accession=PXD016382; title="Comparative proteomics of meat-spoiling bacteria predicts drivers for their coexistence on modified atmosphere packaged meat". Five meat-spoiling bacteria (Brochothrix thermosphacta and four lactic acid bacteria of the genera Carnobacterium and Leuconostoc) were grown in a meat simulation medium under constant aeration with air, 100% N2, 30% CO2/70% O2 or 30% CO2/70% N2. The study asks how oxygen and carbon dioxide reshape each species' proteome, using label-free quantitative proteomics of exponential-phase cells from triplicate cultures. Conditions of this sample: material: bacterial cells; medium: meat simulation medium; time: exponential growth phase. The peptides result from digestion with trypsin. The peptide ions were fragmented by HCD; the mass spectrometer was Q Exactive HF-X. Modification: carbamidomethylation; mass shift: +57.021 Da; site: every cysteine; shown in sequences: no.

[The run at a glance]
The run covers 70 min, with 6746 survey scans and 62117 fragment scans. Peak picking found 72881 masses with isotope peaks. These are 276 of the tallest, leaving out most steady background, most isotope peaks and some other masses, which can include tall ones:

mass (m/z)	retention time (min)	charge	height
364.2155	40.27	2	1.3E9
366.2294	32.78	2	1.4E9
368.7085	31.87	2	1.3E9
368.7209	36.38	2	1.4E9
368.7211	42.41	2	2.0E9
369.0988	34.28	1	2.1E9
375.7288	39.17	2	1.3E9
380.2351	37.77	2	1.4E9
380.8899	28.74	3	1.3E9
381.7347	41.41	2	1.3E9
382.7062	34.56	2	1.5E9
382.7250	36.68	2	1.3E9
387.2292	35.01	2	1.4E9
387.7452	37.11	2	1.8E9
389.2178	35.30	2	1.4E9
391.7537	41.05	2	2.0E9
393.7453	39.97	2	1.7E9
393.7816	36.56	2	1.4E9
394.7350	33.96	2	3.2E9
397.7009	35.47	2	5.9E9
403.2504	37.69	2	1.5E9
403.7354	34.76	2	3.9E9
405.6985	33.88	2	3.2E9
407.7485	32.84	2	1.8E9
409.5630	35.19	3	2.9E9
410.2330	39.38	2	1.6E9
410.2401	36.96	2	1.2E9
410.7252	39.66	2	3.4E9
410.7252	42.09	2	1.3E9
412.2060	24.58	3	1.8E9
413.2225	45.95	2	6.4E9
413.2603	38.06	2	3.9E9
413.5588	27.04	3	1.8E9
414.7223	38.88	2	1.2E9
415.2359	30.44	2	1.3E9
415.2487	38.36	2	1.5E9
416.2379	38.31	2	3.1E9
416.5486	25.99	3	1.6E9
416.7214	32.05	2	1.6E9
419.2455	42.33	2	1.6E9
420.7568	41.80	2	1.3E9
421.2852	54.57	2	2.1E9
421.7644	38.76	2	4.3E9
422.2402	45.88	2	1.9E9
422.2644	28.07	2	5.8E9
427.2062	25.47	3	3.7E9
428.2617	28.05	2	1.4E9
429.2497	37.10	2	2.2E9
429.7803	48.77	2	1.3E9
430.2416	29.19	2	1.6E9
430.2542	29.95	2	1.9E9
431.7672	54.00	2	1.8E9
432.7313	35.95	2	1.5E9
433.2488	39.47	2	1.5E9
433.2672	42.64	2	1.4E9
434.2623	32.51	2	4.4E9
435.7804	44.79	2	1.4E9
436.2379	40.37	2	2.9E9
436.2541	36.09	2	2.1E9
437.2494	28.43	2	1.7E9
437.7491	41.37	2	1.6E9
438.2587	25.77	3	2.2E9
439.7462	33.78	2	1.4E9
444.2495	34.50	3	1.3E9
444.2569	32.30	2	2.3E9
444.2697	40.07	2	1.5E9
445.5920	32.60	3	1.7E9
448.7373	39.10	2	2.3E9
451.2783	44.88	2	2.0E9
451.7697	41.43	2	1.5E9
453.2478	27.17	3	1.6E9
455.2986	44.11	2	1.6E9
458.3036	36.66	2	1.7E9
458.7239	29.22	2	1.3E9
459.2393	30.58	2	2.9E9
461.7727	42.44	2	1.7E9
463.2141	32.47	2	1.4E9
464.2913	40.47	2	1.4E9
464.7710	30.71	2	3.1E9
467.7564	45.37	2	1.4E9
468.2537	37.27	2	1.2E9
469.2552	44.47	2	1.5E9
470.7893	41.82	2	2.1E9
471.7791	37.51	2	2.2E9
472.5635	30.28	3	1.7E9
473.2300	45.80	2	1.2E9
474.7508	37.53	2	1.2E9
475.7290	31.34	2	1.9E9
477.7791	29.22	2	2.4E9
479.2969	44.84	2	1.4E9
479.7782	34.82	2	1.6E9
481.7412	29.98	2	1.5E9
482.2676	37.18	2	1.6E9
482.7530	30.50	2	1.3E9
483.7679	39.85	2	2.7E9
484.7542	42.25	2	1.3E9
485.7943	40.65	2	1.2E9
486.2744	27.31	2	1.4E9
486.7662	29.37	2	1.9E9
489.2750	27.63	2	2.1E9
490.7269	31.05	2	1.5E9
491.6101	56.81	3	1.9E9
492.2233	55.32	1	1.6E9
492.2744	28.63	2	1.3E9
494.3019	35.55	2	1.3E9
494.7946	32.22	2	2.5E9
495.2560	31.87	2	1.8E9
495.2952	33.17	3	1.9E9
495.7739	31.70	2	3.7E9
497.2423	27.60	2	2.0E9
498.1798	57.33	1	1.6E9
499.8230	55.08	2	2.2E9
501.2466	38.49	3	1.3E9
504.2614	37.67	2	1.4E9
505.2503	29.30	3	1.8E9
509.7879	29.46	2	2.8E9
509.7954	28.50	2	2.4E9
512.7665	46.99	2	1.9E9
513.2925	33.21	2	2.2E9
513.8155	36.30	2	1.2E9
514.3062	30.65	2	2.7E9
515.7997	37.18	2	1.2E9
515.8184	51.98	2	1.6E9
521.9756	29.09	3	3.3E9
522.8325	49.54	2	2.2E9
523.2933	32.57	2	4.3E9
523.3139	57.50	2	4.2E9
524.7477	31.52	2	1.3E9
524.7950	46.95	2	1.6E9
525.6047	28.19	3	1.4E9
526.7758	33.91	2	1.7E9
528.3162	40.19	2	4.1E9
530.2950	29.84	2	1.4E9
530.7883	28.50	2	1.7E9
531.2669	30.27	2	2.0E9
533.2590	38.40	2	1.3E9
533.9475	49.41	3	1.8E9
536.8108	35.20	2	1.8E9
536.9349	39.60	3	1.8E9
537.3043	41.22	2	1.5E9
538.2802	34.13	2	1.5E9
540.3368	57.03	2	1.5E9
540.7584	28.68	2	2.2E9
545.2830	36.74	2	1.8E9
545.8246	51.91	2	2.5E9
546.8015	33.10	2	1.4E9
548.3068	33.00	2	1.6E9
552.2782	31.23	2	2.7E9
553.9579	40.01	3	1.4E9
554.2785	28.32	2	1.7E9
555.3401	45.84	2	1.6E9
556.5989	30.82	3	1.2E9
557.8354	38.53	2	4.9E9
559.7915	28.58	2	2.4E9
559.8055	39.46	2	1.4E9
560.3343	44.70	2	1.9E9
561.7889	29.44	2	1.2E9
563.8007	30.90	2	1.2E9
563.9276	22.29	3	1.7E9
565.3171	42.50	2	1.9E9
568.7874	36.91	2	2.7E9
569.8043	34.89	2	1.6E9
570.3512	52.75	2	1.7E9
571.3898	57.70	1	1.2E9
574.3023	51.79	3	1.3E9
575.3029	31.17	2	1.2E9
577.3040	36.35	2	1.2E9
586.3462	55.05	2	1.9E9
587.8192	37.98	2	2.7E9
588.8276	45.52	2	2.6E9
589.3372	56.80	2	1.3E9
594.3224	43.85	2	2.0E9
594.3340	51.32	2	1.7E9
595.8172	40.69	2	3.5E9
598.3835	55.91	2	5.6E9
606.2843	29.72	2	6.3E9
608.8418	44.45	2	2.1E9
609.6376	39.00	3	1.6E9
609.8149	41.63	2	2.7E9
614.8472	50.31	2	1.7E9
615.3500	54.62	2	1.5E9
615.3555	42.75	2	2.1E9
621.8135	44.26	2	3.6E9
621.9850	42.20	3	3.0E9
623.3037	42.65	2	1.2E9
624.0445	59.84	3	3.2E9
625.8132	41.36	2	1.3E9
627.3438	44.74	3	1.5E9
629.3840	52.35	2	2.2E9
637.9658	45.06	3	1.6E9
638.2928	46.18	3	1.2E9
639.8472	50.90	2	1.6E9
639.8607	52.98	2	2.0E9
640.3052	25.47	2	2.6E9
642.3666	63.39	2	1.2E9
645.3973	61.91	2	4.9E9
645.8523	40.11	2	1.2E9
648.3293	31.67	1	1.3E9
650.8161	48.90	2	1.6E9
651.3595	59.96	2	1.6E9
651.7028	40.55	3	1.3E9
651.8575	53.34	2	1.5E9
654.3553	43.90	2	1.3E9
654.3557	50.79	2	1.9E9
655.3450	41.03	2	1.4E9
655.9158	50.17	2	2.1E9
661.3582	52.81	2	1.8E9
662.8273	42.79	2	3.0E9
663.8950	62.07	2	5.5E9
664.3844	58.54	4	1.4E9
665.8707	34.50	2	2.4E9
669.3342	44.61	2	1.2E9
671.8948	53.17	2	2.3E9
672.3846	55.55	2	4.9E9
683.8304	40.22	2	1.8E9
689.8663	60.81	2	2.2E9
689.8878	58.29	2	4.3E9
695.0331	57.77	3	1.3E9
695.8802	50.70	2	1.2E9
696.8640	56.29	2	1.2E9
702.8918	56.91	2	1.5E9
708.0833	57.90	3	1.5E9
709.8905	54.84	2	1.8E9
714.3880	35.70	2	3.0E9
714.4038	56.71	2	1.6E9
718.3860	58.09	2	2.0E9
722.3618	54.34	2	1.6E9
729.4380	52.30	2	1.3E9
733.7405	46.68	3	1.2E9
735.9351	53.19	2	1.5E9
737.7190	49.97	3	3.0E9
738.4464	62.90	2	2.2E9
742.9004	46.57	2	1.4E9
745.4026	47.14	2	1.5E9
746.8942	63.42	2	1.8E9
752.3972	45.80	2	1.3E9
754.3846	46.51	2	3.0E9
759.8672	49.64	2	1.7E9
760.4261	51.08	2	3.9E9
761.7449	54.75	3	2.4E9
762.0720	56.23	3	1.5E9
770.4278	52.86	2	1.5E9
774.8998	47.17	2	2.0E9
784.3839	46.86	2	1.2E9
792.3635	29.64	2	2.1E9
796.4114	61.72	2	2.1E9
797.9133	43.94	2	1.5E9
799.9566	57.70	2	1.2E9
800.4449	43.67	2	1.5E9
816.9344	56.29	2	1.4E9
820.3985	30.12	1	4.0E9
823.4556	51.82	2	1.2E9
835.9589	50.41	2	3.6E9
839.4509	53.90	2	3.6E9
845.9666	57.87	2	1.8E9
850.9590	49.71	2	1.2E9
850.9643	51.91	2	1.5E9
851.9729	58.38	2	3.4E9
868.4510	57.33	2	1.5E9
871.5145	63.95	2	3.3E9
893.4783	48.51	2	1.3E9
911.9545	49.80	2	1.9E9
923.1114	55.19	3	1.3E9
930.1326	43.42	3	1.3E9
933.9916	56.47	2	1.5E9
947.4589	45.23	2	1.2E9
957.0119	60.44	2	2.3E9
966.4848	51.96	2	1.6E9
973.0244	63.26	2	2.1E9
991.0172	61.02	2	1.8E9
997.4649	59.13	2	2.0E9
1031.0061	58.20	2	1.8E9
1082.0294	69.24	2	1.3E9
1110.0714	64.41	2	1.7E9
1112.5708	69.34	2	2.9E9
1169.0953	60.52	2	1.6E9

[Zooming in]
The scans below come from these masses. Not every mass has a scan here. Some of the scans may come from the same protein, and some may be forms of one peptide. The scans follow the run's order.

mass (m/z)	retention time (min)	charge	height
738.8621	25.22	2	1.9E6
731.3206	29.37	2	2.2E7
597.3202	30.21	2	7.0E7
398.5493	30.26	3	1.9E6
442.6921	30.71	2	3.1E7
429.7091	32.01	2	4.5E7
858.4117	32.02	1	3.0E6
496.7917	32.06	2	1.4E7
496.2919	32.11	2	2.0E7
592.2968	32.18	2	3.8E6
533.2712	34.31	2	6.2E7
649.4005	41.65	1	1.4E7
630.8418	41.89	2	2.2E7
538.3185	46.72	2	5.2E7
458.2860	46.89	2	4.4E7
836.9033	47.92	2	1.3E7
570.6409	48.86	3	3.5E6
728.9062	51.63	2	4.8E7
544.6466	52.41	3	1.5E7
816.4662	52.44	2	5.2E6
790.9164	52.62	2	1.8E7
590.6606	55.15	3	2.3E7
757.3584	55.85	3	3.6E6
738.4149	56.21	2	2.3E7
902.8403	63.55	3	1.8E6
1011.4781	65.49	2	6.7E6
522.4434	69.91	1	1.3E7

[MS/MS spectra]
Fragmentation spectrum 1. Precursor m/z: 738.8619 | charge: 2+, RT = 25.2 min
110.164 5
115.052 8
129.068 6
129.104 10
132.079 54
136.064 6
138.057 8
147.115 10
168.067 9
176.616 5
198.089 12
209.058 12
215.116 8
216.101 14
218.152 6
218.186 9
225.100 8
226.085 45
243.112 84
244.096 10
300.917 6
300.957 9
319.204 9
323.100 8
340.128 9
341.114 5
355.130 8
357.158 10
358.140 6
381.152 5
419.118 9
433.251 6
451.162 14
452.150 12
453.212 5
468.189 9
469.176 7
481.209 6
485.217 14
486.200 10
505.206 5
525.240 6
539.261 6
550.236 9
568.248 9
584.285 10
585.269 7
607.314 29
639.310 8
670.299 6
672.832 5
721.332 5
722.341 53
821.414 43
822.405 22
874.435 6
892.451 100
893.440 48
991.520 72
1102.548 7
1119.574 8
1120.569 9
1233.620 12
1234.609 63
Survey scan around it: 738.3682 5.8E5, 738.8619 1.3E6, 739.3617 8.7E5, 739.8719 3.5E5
Ions assigned: nothing assigned
Sequence: no confident match

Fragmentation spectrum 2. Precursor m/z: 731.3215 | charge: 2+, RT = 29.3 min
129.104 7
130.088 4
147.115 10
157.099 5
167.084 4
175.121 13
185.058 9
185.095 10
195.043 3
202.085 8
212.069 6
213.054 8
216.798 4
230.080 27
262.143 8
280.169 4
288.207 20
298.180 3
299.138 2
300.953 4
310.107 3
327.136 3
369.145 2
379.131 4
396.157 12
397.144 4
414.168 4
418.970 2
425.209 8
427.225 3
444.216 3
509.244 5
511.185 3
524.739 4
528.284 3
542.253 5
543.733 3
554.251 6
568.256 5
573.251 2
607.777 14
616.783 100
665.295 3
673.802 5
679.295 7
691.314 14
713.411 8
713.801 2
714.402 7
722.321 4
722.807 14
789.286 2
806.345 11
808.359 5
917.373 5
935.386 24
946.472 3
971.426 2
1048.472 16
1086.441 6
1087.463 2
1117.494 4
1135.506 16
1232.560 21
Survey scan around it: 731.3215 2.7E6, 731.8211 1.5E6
Ions assigned: y1-H2O at 129.104, y1-NH3 at 130.088, y1 at 147.115, internal PS-CO at 157.099, internal PS-H2O at 167.084, internal PS at 185.095, a2 at 202.085, b2-H2O at 212.069, b2-NH3 at 213.054, b2 at 230.080, y2 at 262.143, internal PSI-H2O at 280.169, internal PSI at 298.180, a3 at 299.138, b3-NH3 at 310.107, b3 at 327.136, b4-H2O at 396.157, b4-NH3 at 397.144, b4 at 414.168, y3 at 425.209, internal PSIE at 427.225, b5-H2O at 509.244, internal EDHE at 511.185, y8 2+ at 524.739, internal PSIED at 542.253, y4 at 554.251, y9 2+ at 568.256, y10-H2O 2+ at 607.777, y10 2+ at 616.783, y11-NH3 2+ at 665.295, y11 2+ at 673.802, y5 at 691.314, parent-H2O 2+ at 722.321, parent-NH3 2+ at 722.807, y6 at 806.345, y7-H2O at 917.373, y7 at 935.386, y8 at 1048.472, y9-H2O at 1117.494, y9 at 1135.506, y10 at 1232.560
Sequence: DNPSIEDHEYDK
Conf.: 0.99
Source protein: DNA ligase (ligA, A0A7Z8D0D8)

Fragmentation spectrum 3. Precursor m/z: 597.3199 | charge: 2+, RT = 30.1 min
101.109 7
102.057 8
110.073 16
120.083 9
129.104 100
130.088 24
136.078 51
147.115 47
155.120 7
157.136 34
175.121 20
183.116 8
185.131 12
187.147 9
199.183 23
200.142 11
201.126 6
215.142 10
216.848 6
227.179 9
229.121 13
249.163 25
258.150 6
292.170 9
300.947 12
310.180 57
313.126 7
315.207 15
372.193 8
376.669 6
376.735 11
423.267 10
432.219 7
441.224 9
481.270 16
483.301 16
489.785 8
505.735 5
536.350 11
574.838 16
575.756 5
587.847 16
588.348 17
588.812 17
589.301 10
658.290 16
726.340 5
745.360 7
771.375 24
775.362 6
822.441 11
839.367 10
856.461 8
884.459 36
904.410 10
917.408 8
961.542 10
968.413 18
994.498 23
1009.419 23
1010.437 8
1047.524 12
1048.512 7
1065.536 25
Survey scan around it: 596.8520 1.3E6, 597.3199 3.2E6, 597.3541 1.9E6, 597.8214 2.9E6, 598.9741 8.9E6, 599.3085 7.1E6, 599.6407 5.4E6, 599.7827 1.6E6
Ions assigned: a1 at 101.109, y1-H2O at 129.104, y1-NH3 at 130.088, immonium Y at 136.078, y1 at 147.115, b2-NH3 at 183.116, b2 at 200.142, y2-H2O at 292.170, y2 at 310.180, b4 at 372.193, y3 at 423.267, y4 at 536.350, parent-NH3 2+ at 588.812, b7 at 658.290, b8 at 771.375, y7 at 822.441, a9 at 856.461, b9 at 884.459, y9 at 994.498, b10 at 1047.524, y10-NH3 at 1048.512, y10 at 1065.536
Sequence: KAGDNGDIIYK
Conf.: 0.99
Source protein: S-ribosylhomocysteine lyase (luxS, A0A4R9CN11)

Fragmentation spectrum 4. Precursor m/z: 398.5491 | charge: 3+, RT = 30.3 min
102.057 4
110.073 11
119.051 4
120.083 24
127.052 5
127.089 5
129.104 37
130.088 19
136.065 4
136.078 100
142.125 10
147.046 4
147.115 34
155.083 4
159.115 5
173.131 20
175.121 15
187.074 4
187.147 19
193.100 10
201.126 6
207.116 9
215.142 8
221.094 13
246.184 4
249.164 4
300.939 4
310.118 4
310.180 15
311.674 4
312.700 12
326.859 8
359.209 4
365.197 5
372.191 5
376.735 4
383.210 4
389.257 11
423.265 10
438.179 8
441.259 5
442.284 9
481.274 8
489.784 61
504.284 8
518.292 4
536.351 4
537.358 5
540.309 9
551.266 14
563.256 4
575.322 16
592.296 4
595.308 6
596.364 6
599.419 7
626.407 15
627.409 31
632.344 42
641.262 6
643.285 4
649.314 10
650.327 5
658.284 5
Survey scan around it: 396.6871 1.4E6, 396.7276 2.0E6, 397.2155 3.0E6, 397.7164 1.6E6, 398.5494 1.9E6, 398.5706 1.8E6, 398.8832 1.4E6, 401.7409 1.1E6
The same neutral mass as scan 3, in a different charge state and at about the same time. Shared peaks include that scan's b4, b7, y1, y2, y3 and y4.
Ions assigned: y1-H2O at 129.104, y1-NH3 at 130.088, immonium Y at 136.078, y1 at 147.115, y2 at 310.180, b4 at 372.191, y3 at 423.265, y4 at 536.351, b7-NH3 at 641.262, b7 at 658.284
Sequence: KAGDNGDIIYK
Conf.: 0.99
Source protein: S-ribosylhomocysteine lyase (luxS, A0A4R9CN11)

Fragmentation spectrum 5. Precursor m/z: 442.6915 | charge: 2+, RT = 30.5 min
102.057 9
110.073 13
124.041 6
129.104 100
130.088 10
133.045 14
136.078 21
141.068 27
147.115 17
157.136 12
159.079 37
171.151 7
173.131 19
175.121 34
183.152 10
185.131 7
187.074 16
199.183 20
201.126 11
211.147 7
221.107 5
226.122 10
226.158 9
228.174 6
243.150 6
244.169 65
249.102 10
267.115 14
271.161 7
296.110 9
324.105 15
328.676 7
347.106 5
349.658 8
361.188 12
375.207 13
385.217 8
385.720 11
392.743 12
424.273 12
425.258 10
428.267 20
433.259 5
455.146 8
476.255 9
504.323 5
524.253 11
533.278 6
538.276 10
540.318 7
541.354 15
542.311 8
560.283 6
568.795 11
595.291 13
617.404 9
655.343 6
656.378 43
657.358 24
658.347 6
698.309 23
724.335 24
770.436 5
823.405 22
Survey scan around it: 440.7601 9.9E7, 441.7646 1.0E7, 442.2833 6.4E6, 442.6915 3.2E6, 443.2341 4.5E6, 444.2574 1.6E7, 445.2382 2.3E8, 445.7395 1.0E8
Ions assigned: immonium E at 102.057, y1-H2O at 129.104, y1-NH3 at 130.088, immonium C(cam) at 133.045, immonium Y at 136.078, y1 at 147.115, a2 at 159.079, b2 at 187.074, y2-H2O at 226.158, y2 at 244.169, b3 at 347.106, y5 2+ at 349.658, y3 at 375.207, internal CYM at 455.146, y4 at 538.276, y5 at 698.309
Sequence: GECYMPK
Conf.: 0.99
Source protein: DNA ligase (ligA, A0A7Z8D0D8)

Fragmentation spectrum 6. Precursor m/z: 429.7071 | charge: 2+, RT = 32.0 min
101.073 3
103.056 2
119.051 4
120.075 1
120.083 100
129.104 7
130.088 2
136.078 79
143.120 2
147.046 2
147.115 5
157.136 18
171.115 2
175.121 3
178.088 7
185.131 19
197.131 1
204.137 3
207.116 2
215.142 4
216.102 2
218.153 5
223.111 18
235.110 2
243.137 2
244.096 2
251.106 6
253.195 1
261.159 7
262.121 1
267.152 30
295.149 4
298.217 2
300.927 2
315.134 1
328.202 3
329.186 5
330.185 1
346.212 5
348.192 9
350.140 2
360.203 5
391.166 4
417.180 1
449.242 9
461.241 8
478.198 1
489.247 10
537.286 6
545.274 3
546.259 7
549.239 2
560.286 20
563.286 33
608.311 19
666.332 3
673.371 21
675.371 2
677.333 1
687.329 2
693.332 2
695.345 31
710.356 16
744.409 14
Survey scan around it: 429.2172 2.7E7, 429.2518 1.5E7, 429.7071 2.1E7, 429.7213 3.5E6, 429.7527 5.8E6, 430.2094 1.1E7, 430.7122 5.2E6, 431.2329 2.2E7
Ions assigned: immonium Q at 101.073, immonium F at 120.083, y1-H2O at 129.104, y1-NH3 at 130.088, immonium Y at 136.078, y1 at 147.115, internal SF-CO at 207.116, internal DQ-CO at 216.102, y2 at 218.153, a2 at 223.111, internal SF at 235.110, internal DQ at 244.096, b2 at 251.106, internal DQA at 315.134, y3-H2O at 328.202, y3-NH3 at 329.186, y3 at 346.212, internal SFD at 350.140, internal FDQ at 391.166, y4 at 461.241, internal SFDQ at 478.198, y5 at 608.311, y6-H2O at 677.333, y6 at 695.345
Sequence: YSFDQAK
Conf.: 0.90
Source protein: DNA ligase (ligA, A0A7Z8D0D8)

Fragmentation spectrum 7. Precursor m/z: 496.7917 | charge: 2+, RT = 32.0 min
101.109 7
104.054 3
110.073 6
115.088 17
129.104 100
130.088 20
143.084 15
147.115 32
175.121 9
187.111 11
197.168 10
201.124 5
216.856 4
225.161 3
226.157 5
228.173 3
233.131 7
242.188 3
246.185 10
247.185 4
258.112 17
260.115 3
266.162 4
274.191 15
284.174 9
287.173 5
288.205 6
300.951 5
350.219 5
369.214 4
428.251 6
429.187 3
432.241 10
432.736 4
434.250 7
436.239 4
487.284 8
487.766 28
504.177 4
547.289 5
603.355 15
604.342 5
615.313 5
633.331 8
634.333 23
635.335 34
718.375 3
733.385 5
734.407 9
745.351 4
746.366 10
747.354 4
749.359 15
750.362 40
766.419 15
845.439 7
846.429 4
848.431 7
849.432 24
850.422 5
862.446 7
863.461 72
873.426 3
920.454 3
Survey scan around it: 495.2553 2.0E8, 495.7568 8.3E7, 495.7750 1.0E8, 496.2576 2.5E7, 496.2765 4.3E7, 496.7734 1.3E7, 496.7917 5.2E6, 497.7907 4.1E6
Ions assigned: a1 at 101.109, y1 at 175.121, b2 at 226.157, y2 at 274.191, y7 2+ at 432.241, parent-H2O 2+ at 487.284, y5 at 603.355, y6 at 766.419, y7 at 863.461
Sequence: KPYSIEVR isolated at M+1
Conf.: 0.98
Source protein: DNA ligase (ligA, A0A7Z8D0D8)

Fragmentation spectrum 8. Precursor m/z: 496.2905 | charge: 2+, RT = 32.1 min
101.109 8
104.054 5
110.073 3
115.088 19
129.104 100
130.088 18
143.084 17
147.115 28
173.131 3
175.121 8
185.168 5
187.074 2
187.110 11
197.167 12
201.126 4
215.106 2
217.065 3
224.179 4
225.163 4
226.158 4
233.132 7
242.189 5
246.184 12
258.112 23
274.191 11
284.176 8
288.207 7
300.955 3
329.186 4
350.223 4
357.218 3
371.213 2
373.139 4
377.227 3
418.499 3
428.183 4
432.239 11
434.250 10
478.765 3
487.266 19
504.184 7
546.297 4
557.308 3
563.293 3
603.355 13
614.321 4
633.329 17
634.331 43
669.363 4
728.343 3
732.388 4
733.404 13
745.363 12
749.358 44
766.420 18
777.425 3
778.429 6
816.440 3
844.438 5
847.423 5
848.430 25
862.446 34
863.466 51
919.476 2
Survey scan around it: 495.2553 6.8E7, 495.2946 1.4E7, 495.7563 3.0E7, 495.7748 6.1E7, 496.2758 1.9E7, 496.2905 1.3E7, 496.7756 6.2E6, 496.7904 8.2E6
Ions assigned: a1 at 101.109, y1 at 175.121, b2 at 226.158, y2 at 274.191, b3-H2O at 371.213, y7 2+ at 432.239, y5 at 603.355, y6 at 766.420, y7 at 863.466
Sequence: KPYSIEVR
Conf.: 0.99
Source protein: DNA ligase (ligA, A0A7Z8D0D8)
Probable second peptide in the scan: KLDAEGMVK [z=2] - y1 at 147.115, b2 at 242.189, y2 at 246.184, b3 at 357.218, y3 at 377.227, y4 at 434.250, y5 at 563.293, b6 at 614.321, y6 at 634.331, b7 at 745.363, y7 at 749.358, b8 at 844.438, y8 at 862.446

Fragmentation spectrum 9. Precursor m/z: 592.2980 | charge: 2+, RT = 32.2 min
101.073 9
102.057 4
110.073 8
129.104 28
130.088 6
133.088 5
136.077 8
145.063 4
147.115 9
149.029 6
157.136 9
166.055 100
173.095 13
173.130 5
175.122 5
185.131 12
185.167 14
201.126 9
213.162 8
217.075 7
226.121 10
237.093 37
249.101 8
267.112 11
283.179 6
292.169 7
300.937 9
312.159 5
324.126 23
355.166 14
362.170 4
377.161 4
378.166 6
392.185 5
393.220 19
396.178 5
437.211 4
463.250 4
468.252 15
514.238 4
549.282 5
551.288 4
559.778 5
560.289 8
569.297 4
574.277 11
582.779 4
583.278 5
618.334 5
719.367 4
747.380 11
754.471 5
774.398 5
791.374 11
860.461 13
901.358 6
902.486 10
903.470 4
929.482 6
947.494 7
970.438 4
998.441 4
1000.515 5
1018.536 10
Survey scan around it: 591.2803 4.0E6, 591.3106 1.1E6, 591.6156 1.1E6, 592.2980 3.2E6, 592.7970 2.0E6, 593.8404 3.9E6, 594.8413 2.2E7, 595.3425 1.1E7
Ions assigned: nothing assigned
Sequence: no peptide assigned

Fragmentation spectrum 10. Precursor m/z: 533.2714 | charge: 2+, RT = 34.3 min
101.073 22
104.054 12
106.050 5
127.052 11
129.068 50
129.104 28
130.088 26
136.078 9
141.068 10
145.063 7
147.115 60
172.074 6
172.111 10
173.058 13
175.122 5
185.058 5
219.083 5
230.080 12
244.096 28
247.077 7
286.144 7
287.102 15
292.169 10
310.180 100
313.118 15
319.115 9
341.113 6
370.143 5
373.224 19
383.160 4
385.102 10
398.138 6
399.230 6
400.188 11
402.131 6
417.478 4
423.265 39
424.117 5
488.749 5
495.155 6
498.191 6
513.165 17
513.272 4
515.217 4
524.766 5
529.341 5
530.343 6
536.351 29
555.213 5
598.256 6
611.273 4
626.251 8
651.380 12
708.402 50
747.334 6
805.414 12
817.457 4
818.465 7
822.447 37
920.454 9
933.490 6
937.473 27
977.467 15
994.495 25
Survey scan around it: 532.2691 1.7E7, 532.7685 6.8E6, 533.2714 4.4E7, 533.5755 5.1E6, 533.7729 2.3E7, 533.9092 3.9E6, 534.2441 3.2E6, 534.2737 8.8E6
Compared with scan 3, the neutral mass is about 128.10 Da lighter. Shared peaks include that scan's y1, y2, y3, y4, y7 and y9. Moved by the same mass: scan 3's b4 to 244.096 (b3 here).
Ions assigned: a2 at 101.073, b2 at 129.068, y1-H2O at 129.104, y1-NH3 at 130.088, immonium Y at 136.078, internal GD-CO at 145.063, y1 at 147.115, internal NG at 172.074, internal GD at 173.058, internal DN at 230.080, b3 at 244.096, internal GDI at 286.144, internal GDN at 287.102, y2-H2O at 292.169, y2 at 310.180, b4-NH3 at 341.113, b5-NH3 at 398.138, internal GDII at 399.230, internal NGDI at 400.188, internal DNGD at 402.131, y3 at 423.265, y9-H2O 2+ at 488.749, b6-NH3 at 513.165, y4 at 536.351, b7-NH3 at 626.251, y5 at 651.380, y6 at 708.402, y7-NH3 at 805.414, y7 at 822.447, y8-NH3 at 920.454, y8 at 937.473, y9-NH3 at 977.467, y9 at 994.495
Sequence: AGDNGDIIYK
Conf.: 0.99
Source protein: S-ribosylhomocysteine lyase (luxS, A0A4R9CN11)

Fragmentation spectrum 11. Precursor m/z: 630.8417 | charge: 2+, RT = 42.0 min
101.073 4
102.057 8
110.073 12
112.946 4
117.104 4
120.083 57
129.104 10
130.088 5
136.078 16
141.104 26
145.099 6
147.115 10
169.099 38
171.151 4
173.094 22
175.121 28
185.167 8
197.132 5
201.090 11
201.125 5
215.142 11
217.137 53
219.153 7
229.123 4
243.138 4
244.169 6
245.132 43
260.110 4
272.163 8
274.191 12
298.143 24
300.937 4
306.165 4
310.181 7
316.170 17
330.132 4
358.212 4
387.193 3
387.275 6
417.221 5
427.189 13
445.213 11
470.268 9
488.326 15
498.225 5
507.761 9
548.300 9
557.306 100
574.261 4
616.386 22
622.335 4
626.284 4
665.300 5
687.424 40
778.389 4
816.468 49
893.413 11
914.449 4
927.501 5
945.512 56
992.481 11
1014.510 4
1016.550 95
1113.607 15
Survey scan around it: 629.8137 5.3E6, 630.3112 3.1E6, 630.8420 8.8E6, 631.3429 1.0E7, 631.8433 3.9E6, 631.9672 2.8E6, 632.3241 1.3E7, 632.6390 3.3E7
Ions assigned: immonium Q at 101.073, immonium E at 102.057, immonium F at 120.083, internal PA-CO at 141.104, internal PA at 169.099, internal AE-CO at 173.094, y1 at 175.121, internal TI-H2O at 197.132, internal AE at 201.090, internal TI at 215.142, a2 at 217.137, b2 at 245.132, y2 at 274.191, internal PAE at 298.143, b3 at 316.170, internal AEE at 330.132, y3 at 387.275, a4 at 417.221, internal PAEE at 427.189, b4 at 445.213, y4 at 488.326, internal PAEEA at 498.225, y10-H2O 2+ at 548.300, y10 2+ at 557.306, b5 at 574.261, y5 at 616.386, internal PAEEAQ at 626.284, y6 at 687.424, y7 at 816.468, y8-H2O at 927.501, y8 at 945.512, y9 at 1016.550, y10 at 1113.607
Sequence: FPAEEAQTIVR
Conf.: 0.99
Source protein: DNA ligase (ligA, A0A7Z8D0D8)

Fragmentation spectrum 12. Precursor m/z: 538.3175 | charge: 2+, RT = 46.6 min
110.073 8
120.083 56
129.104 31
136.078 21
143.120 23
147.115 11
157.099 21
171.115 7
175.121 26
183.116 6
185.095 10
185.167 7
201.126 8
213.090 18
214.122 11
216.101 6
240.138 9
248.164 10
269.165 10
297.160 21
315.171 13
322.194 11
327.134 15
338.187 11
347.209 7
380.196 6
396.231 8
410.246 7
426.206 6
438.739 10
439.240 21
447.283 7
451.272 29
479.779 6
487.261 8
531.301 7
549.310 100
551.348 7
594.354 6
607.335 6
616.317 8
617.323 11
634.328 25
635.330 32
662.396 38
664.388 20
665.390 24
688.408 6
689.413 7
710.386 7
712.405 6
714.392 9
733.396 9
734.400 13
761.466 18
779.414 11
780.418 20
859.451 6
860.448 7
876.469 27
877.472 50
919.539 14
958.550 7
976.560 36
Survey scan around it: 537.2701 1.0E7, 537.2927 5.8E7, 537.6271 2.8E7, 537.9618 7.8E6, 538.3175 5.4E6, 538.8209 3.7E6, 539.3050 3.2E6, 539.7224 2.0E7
Ions assigned: immonium F at 120.083, a2 at 129.104, y1 at 147.115, b2 at 157.099, b3 at 214.122, internal GGT at 216.101, y2 at 248.164, b4-H2O at 297.160, b4 at 315.171, b5-H2O at 396.231, y10-H2O 2+ at 479.779, y5-H2O at 531.301, y5 at 549.310, y6 at 662.396, y7 at 761.466, y9 at 919.539, y10-H2O at 958.550, y10 at 976.560
Sequence: VGGTVLPGFTK
Conf.: 0.99
Source protein: DNA ligase (ligA, A0A7Z8D0D8)

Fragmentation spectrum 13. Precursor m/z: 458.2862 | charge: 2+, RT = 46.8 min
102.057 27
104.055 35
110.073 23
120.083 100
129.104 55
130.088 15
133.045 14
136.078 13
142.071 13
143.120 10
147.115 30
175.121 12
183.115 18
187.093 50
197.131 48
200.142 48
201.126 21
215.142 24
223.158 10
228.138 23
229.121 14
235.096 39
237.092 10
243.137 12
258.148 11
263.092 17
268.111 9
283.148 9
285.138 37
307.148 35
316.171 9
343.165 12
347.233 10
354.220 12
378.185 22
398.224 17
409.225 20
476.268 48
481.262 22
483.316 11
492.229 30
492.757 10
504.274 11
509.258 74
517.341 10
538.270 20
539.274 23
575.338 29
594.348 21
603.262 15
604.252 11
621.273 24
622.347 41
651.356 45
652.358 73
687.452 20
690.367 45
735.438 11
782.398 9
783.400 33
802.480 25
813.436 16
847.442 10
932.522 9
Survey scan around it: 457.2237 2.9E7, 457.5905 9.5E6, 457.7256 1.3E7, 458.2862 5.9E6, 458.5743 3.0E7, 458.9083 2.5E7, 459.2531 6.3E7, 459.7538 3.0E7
Ions assigned: y1-H2O at 129.104, y1-NH3 at 130.088, y1 at 147.115, a2 at 201.126, y4-NH3 2+ at 215.142, b2 at 229.121, a3 at 258.148, y3 at 347.233, y5 at 517.341, y7 at 687.452, y8 at 802.480
Sequence: IDGLAVSLK
Conf.: 0.90
Source protein: DNA ligase (ligA, A0A7Z8D0D8)
Probable second peptide in the scan: MMLEFSR [z=2] - y1 at 175.121, b2 at 263.092, y3 at 409.225, y4 at 538.270, y5 at 651.356, y6 at 782.398

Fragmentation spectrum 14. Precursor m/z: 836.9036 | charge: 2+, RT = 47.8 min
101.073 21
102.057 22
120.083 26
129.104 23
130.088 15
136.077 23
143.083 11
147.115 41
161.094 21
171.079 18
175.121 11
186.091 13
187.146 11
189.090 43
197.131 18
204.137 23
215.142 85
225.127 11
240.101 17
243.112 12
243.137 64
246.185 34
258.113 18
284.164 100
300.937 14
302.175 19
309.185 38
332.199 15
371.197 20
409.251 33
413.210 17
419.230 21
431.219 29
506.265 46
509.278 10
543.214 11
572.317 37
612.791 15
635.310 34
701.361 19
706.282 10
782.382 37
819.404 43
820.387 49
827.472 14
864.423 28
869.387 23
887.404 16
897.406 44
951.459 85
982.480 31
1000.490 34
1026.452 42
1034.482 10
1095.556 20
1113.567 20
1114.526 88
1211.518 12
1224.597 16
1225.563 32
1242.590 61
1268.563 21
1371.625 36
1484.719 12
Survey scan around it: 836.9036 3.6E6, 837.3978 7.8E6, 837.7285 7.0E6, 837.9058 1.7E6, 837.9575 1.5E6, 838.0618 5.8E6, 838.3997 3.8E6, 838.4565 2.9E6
Ions assigned: immonium Q at 101.073, immonium E at 102.057, y1-H2O at 129.104, y1-NH3 at 130.088, immonium Y at 136.077, y1 at 147.115, a2 at 161.094, b2-H2O at 171.079, internal TL-CO at 187.146, b2 at 189.090, internal TL-H2O at 197.131, internal TL at 215.142, internal EQ-H2O at 240.101, y2 at 246.185, internal EQ at 258.113, b3-H2O at 284.164, b3 at 302.175, internal LEQ at 371.197, y3 at 409.251, b4-H2O at 413.210, b4 at 431.219, internal YSYE at 543.214, y4 at 572.317, y9-H2O 2+ at 612.791, y5 at 701.361, y6 at 864.423, y7 at 951.459, y8 at 1114.526, y9-NH3 at 1225.563, y9 at 1242.590, y10 at 1371.625, y11 at 1484.719
Sequence: STLEQYSYEYYVK
Conf.: 0.99
Source protein: DNA ligase (ligA, A0A7Z8D0D8)
Probable second peptide in the scan: EIETYHNLLEGGQEDFESSGAGK [z=3] - y2 at 204.137, b2 at 243.137, y4 at 332.199, y5 at 419.230, y6 at 506.265, y7 at 635.310, y8 at 782.382, b7 at 887.404, y9 at 897.406, b8 at 1000.490, y10 at 1026.452, b9 at 1113.567, y13 at 1268.563

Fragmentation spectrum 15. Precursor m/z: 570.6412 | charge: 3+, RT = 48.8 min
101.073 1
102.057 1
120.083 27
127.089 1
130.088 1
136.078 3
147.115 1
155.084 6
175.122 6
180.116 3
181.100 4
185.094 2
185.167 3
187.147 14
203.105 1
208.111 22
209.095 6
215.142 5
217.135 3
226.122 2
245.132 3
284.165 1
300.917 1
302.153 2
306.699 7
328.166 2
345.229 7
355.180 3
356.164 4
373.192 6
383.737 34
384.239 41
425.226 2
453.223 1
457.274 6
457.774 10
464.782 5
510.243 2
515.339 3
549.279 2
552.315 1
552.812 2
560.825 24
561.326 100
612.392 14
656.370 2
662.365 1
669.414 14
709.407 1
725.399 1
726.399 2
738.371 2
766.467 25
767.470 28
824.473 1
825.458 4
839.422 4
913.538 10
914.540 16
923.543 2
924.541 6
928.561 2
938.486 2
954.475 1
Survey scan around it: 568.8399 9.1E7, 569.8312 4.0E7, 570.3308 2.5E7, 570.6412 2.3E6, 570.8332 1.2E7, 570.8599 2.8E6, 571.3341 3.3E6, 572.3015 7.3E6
Ions assigned: immonium E at 102.057, y1-NH3 at 130.088, immonium Y at 136.078, y1 at 147.115, y4 at 549.279, b6 at 656.370, y5 at 662.365, y7 at 954.475
Sequence: KLVEGEVEYLCELK isolated at M+1
Conf.: 0.30
Other possibilities: KLVEGEVEYICELK isolated at M+1 0.30
Source protein: DNA ligase (ligA, A0A7Z8D0D8), if the peptide is right

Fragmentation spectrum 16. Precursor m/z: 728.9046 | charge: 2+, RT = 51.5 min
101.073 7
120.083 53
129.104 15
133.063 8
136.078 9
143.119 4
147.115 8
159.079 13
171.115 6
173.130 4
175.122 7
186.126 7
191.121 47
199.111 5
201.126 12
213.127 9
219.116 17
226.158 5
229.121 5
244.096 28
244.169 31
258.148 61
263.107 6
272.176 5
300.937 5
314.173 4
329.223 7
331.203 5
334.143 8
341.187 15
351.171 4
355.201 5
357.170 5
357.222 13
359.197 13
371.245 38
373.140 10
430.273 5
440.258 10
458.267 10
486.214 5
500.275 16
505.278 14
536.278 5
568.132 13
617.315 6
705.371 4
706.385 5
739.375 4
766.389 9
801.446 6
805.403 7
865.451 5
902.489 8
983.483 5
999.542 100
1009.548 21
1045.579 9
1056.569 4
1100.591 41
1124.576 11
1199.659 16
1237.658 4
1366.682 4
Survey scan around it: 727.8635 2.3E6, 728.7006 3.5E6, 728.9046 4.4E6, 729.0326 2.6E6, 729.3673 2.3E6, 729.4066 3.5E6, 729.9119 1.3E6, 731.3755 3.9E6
Ions assigned: b2 at 159.079, y1 at 175.122, b3 at 258.148, a4 at 329.223, b4 at 357.222, y3 at 371.245, a5 at 430.273, b5-H2O at 440.258, b5 at 458.267, y9 2+ at 500.275, y5 at 617.315, y7 at 801.446, y8 at 902.489, y9 at 999.542, y10 at 1100.591, y11 at 1199.659
Sequence: TGVVTPTAIMDPVR
Conf.: 0.99
Source protein: DNA ligase (ligA, A0A7Z8D0D8)

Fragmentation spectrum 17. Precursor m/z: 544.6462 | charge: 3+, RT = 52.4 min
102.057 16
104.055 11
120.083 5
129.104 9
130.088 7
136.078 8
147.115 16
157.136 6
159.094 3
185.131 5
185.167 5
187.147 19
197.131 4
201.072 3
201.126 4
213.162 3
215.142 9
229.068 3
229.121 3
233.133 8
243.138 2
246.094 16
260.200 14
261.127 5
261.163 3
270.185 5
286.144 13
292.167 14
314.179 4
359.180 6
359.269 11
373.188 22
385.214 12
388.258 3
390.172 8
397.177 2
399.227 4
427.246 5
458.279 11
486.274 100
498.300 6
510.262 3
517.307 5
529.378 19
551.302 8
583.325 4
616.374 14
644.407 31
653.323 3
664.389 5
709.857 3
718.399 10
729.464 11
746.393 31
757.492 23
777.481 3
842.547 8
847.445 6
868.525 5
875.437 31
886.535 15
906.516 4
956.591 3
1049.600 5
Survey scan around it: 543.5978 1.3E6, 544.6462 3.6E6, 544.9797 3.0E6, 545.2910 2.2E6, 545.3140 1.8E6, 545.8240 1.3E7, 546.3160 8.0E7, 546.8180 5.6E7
Ions assigned: immonium E at 102.057, y1-H2O at 129.104, y1-NH3 at 130.088, immonium Y at 136.078, y1 at 147.115, internal IV-CO at 185.167, internal ID-CO at 201.126, internal IV at 213.162, internal EL-CO at 215.142, internal ID at 229.121, internal PY-CO at 233.133, internal EL at 243.138, y2 at 260.200, internal PY at 261.127, internal GIV at 270.185, internal IDG at 286.144, b5 2+ at 292.167, y3 at 359.269, b3 at 373.188, internal DGIV at 385.214, internal PYE at 390.172, internal IDGI at 399.227, a4 at 458.279, b4 at 486.274, y5 at 529.378, b5 at 583.325, y6 at 644.407, a6 at 718.399, b6 at 746.393, y7 at 757.492, a7 at 847.445, y8-H2O at 868.525, b7 at 875.437, y8 at 886.535, y9 at 1049.600
Sequence: RSELPYEIDGIVIK
Conf.: 0.99
Source protein: DNA ligase (ligA, A0A7Z8D0D8)
Probable second peptide in the scan: MNLLVEAAVK [z=2] - b2 at 246.094, b3 at 359.180, y4 at 388.258, y5 at 517.307, y6 at 616.374, y7 at 729.464, y8 at 842.547, y9 at 956.591

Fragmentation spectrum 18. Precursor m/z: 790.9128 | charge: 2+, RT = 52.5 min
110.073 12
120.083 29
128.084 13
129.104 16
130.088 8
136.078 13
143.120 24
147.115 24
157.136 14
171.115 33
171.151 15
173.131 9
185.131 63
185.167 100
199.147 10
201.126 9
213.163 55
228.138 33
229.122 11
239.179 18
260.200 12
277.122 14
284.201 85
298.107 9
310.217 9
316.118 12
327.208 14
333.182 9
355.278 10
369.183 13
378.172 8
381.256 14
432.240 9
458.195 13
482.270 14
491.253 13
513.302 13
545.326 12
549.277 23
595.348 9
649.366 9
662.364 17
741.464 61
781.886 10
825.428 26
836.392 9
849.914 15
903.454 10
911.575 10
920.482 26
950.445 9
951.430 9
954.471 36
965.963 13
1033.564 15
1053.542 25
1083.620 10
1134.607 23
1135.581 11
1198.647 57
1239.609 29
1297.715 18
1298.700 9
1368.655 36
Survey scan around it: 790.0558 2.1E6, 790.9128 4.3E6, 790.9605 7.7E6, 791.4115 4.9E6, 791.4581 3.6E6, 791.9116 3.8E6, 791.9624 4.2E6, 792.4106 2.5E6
Ions assigned: y1-H2O at 129.104, y1-NH3 at 130.088, immonium Y at 136.078, y1 at 147.115, a2 at 185.167, b2 at 213.163, y2 at 260.200, internal EGE-H2O at 298.107, internal EGE at 316.118, y4 at 549.277, y5 at 662.364, y6 at 825.428, y7 at 954.471, y8 at 1053.542, y10 at 1239.609, y11 at 1368.655
Sequence: LVEGEVEYLCELK
Conf.: 0.45
Other possibilities: LVEGEVEYICELK 0.45
Source protein: DNA ligase (ligA, A0A7Z8D0D8)

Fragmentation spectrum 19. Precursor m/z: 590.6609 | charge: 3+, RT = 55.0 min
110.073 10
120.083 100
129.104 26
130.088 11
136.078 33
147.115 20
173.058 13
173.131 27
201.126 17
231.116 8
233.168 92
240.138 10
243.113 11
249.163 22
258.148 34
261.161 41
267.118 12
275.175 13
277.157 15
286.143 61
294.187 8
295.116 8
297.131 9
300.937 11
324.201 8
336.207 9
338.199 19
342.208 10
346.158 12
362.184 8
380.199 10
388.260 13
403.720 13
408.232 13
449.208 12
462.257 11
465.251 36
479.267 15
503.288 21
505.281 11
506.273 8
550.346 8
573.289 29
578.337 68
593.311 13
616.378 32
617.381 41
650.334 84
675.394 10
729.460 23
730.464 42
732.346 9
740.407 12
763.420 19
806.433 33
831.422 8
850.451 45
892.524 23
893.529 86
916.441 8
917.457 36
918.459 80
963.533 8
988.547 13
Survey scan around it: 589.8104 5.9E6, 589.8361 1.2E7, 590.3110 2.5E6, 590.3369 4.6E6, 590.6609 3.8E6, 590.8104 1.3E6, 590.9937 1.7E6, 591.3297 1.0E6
Ions assigned: immonium H at 110.073, immonium F at 120.083, y1-H2O at 129.104, y1-NH3 at 130.088, y1 at 147.115, y4 2+ at 240.138, internal GNA at 243.113, internal SLG at 258.148, y2 at 261.161, b3 at 336.207, b6 2+ at 338.199, internal HEI at 380.199, b7 2+ at 403.720, y3 at 408.232, b4 at 465.251, y4 at 479.267, a5 at 550.346, b5 at 578.337, y5 at 593.311, y6 at 650.334, b6 at 675.394, y7 at 763.420, b7 at 806.433, y8 at 850.451, y9 at 963.533, b9-H2O at 988.547
Sequence: VVHEIPMLSLGNAFNK isolated at M+1
Conf.: 0.99
Source protein: DNA ligase (ligA, A0A7Z8D0D8)

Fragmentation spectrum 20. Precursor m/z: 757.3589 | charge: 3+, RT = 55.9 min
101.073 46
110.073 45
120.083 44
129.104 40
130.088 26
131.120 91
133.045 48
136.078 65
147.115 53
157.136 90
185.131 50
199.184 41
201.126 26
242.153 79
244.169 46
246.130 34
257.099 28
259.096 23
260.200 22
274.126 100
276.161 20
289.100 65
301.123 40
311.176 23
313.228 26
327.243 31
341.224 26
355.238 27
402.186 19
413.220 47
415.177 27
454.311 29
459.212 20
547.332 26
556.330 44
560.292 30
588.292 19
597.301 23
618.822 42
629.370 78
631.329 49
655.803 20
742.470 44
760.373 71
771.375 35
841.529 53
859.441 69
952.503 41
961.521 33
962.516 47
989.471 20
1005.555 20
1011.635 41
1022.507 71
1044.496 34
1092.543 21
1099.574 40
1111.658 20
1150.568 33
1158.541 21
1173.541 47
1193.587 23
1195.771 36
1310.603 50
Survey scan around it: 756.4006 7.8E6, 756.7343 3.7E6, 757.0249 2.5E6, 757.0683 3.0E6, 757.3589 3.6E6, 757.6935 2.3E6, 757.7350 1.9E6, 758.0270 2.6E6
Ions assigned: immonium Q at 101.073, immonium H at 110.073, immonium F at 120.083, y1-H2O at 129.104, y1-NH3 at 130.088, immonium C(cam) at 133.045, immonium Y at 136.078, y1 at 147.115, a2 at 246.130, b2 at 274.126, y2 at 276.161, b3 at 402.186, y3 at 413.220, internal SIEE at 459.212, y4 at 560.292, y5 at 631.329, y10 2+ at 655.803, y6 at 760.373, y7 at 859.441, y16-H2O 2+ at 989.471, y8 at 1022.507, y9 at 1150.568, y10 at 1310.603
Sequence: LCQSIEEVCQYVEAFHEK isolated at M+1
Conf.: 0.99
Source protein: DNA ligase (ligA, A0A7Z8D0D8)

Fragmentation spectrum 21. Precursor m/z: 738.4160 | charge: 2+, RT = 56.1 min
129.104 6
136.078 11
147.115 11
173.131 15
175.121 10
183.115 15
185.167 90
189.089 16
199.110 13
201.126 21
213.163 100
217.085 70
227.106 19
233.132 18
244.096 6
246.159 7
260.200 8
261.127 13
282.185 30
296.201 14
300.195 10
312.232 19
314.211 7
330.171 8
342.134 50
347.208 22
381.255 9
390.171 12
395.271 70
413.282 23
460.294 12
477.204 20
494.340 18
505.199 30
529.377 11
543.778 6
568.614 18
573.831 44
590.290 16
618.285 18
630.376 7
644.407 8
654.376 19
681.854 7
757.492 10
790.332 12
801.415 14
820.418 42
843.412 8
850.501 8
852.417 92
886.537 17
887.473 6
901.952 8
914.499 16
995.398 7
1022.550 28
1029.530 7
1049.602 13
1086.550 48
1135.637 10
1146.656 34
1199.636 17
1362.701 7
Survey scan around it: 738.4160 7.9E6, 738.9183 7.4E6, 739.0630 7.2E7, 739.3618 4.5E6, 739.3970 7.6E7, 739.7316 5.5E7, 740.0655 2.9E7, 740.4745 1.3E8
Compared with scan 17, this peptide measures about 156.10 Da lighter. Shared peaks include scan 17's y1, y2, y5, y6, y7, y8 and y9. Shifted by that mass: that scan's b3 to 217.085 (b2 here), b4 to 330.171 (b3 here), b6 to 590.290 (b5 here).
Ions assigned: y1-H2O at 129.104, immonium Y at 136.078, y1 at 147.115, a2 at 189.089, b2 at 217.085, y2 at 260.200, b3 at 330.171, internal PYE at 390.171, y5 at 529.377, y10 2+ at 573.831, b5 at 590.290, internal PYEID at 618.285, y11 2+ at 630.376, y6 at 644.407, y7 at 757.492, y8 at 886.537, y9 at 1049.602, y10 at 1146.656
Sequence: SELPYEIDGIVIK
Conf.: 0.99
Source protein: DNA ligase (ligA, A0A7Z8D0D8)

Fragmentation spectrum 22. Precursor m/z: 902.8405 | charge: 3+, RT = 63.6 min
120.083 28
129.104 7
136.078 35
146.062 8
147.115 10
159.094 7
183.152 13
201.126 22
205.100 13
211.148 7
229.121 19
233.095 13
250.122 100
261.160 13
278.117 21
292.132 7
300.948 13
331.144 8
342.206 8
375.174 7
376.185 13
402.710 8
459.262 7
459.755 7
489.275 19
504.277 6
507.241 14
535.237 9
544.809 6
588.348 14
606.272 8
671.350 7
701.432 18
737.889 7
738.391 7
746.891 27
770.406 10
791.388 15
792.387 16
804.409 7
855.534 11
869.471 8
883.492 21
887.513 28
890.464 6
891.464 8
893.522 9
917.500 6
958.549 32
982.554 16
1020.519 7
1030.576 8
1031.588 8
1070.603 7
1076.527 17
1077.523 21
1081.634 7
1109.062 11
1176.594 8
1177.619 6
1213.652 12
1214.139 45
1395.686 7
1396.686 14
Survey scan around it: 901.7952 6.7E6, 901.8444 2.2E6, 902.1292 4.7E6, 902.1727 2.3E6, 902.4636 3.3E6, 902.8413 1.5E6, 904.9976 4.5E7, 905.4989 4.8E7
Ions assigned: immonium Y at 136.078, y1 at 147.115, b8 at 869.471, b17-NH3 2+ at 917.500
Sequence: QAIQTLVDEGLLERKVGSGTYVAEK isolated at M+2
Conf.: 0.50
Source protein: GntR family transcriptional regulator (KII88_09360, A0AB35G1G8, Leuconostoc gelidum), if the peptide is right

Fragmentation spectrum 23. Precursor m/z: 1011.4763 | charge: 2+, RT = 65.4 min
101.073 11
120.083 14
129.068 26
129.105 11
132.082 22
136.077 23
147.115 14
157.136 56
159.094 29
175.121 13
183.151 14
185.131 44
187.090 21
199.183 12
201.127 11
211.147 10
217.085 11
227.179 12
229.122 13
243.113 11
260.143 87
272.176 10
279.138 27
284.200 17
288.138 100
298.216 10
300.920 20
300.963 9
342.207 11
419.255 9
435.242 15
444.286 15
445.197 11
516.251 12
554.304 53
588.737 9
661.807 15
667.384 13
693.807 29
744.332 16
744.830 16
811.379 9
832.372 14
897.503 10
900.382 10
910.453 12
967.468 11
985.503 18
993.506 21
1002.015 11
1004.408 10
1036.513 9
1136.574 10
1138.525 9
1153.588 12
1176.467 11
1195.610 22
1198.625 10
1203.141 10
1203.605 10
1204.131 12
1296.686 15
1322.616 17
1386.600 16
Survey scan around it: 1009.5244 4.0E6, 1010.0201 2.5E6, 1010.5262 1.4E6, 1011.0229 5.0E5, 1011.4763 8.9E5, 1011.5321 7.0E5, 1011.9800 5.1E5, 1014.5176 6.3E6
Ions assigned: nothing assigned
Sequence: no peptide assigned

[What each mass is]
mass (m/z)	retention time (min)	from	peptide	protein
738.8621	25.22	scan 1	unknown	-
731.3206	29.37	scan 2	DNPSIEDHEYDK	ligA
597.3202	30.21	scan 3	KAGDNGDIIYK	luxS
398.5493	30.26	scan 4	KAGDNGDIIYK	luxS
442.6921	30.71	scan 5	GECYMPK	ligA
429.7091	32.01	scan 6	YSFDQAK	ligA
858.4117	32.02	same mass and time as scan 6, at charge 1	YSFDQAK	ligA
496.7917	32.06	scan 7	KPYSIEVR isolated at M+1	ligA
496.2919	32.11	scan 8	KPYSIEVR	ligA
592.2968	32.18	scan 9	unknown	-
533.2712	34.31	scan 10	AGDNGDIIYK	luxS
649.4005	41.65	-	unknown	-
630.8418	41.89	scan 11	FPAEEAQTIVR	ligA
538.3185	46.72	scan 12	VGGTVLPGFTK	ligA
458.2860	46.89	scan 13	IDGLAVSLK	ligA
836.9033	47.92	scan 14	STLEQYSYEYYVK	ligA
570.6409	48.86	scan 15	KLVEGEVEYLCELK isolated at M+1 (only a guess)	ligA, if the peptide is right
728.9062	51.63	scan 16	TGVVTPTAIMDPVR	ligA
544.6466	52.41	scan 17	RSELPYEIDGIVIK	ligA
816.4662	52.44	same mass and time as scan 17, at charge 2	RSELPYEIDGIVIK	ligA
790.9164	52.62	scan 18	LVEGEVEYLCELK (I or L uncertain)	ligA
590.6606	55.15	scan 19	VVHEIPMLSLGNAFNK isolated at M+1	ligA
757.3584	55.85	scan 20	LCQSIEEVCQYVEAFHEK isolated at M+1	ligA
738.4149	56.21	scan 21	SELPYEIDGIVIK	ligA
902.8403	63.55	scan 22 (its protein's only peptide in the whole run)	QAIQTLVDEGLLERKVGSGTYVAEK isolated at M+2 (uncertain)	GntR family transcriptional regulator (A0AB35G1G8), if the peptide is right (rests on one peptide)
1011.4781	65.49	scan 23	unknown	-
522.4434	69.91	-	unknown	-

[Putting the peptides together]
- Scans 2, 5, 6, 7, 8, 11, 12, 13, 14, 16, 17, 18, 19, 20 and 21: 14 peptides of DNA ligase (ligA, A0A7Z8D0D8). These scans cover residues 5-11, 19-43, 68-94, 107-128, 165-179, 259-290, 315-325 and 334-347 of its 674 residues. Scan 15 may belong here too.
- Scans 3, 4 and 10: 2 peptides of S-ribosylhomocysteine lyase (luxS, A0A4R9CN11). These scans cover residues 27-37 of its 154 residues.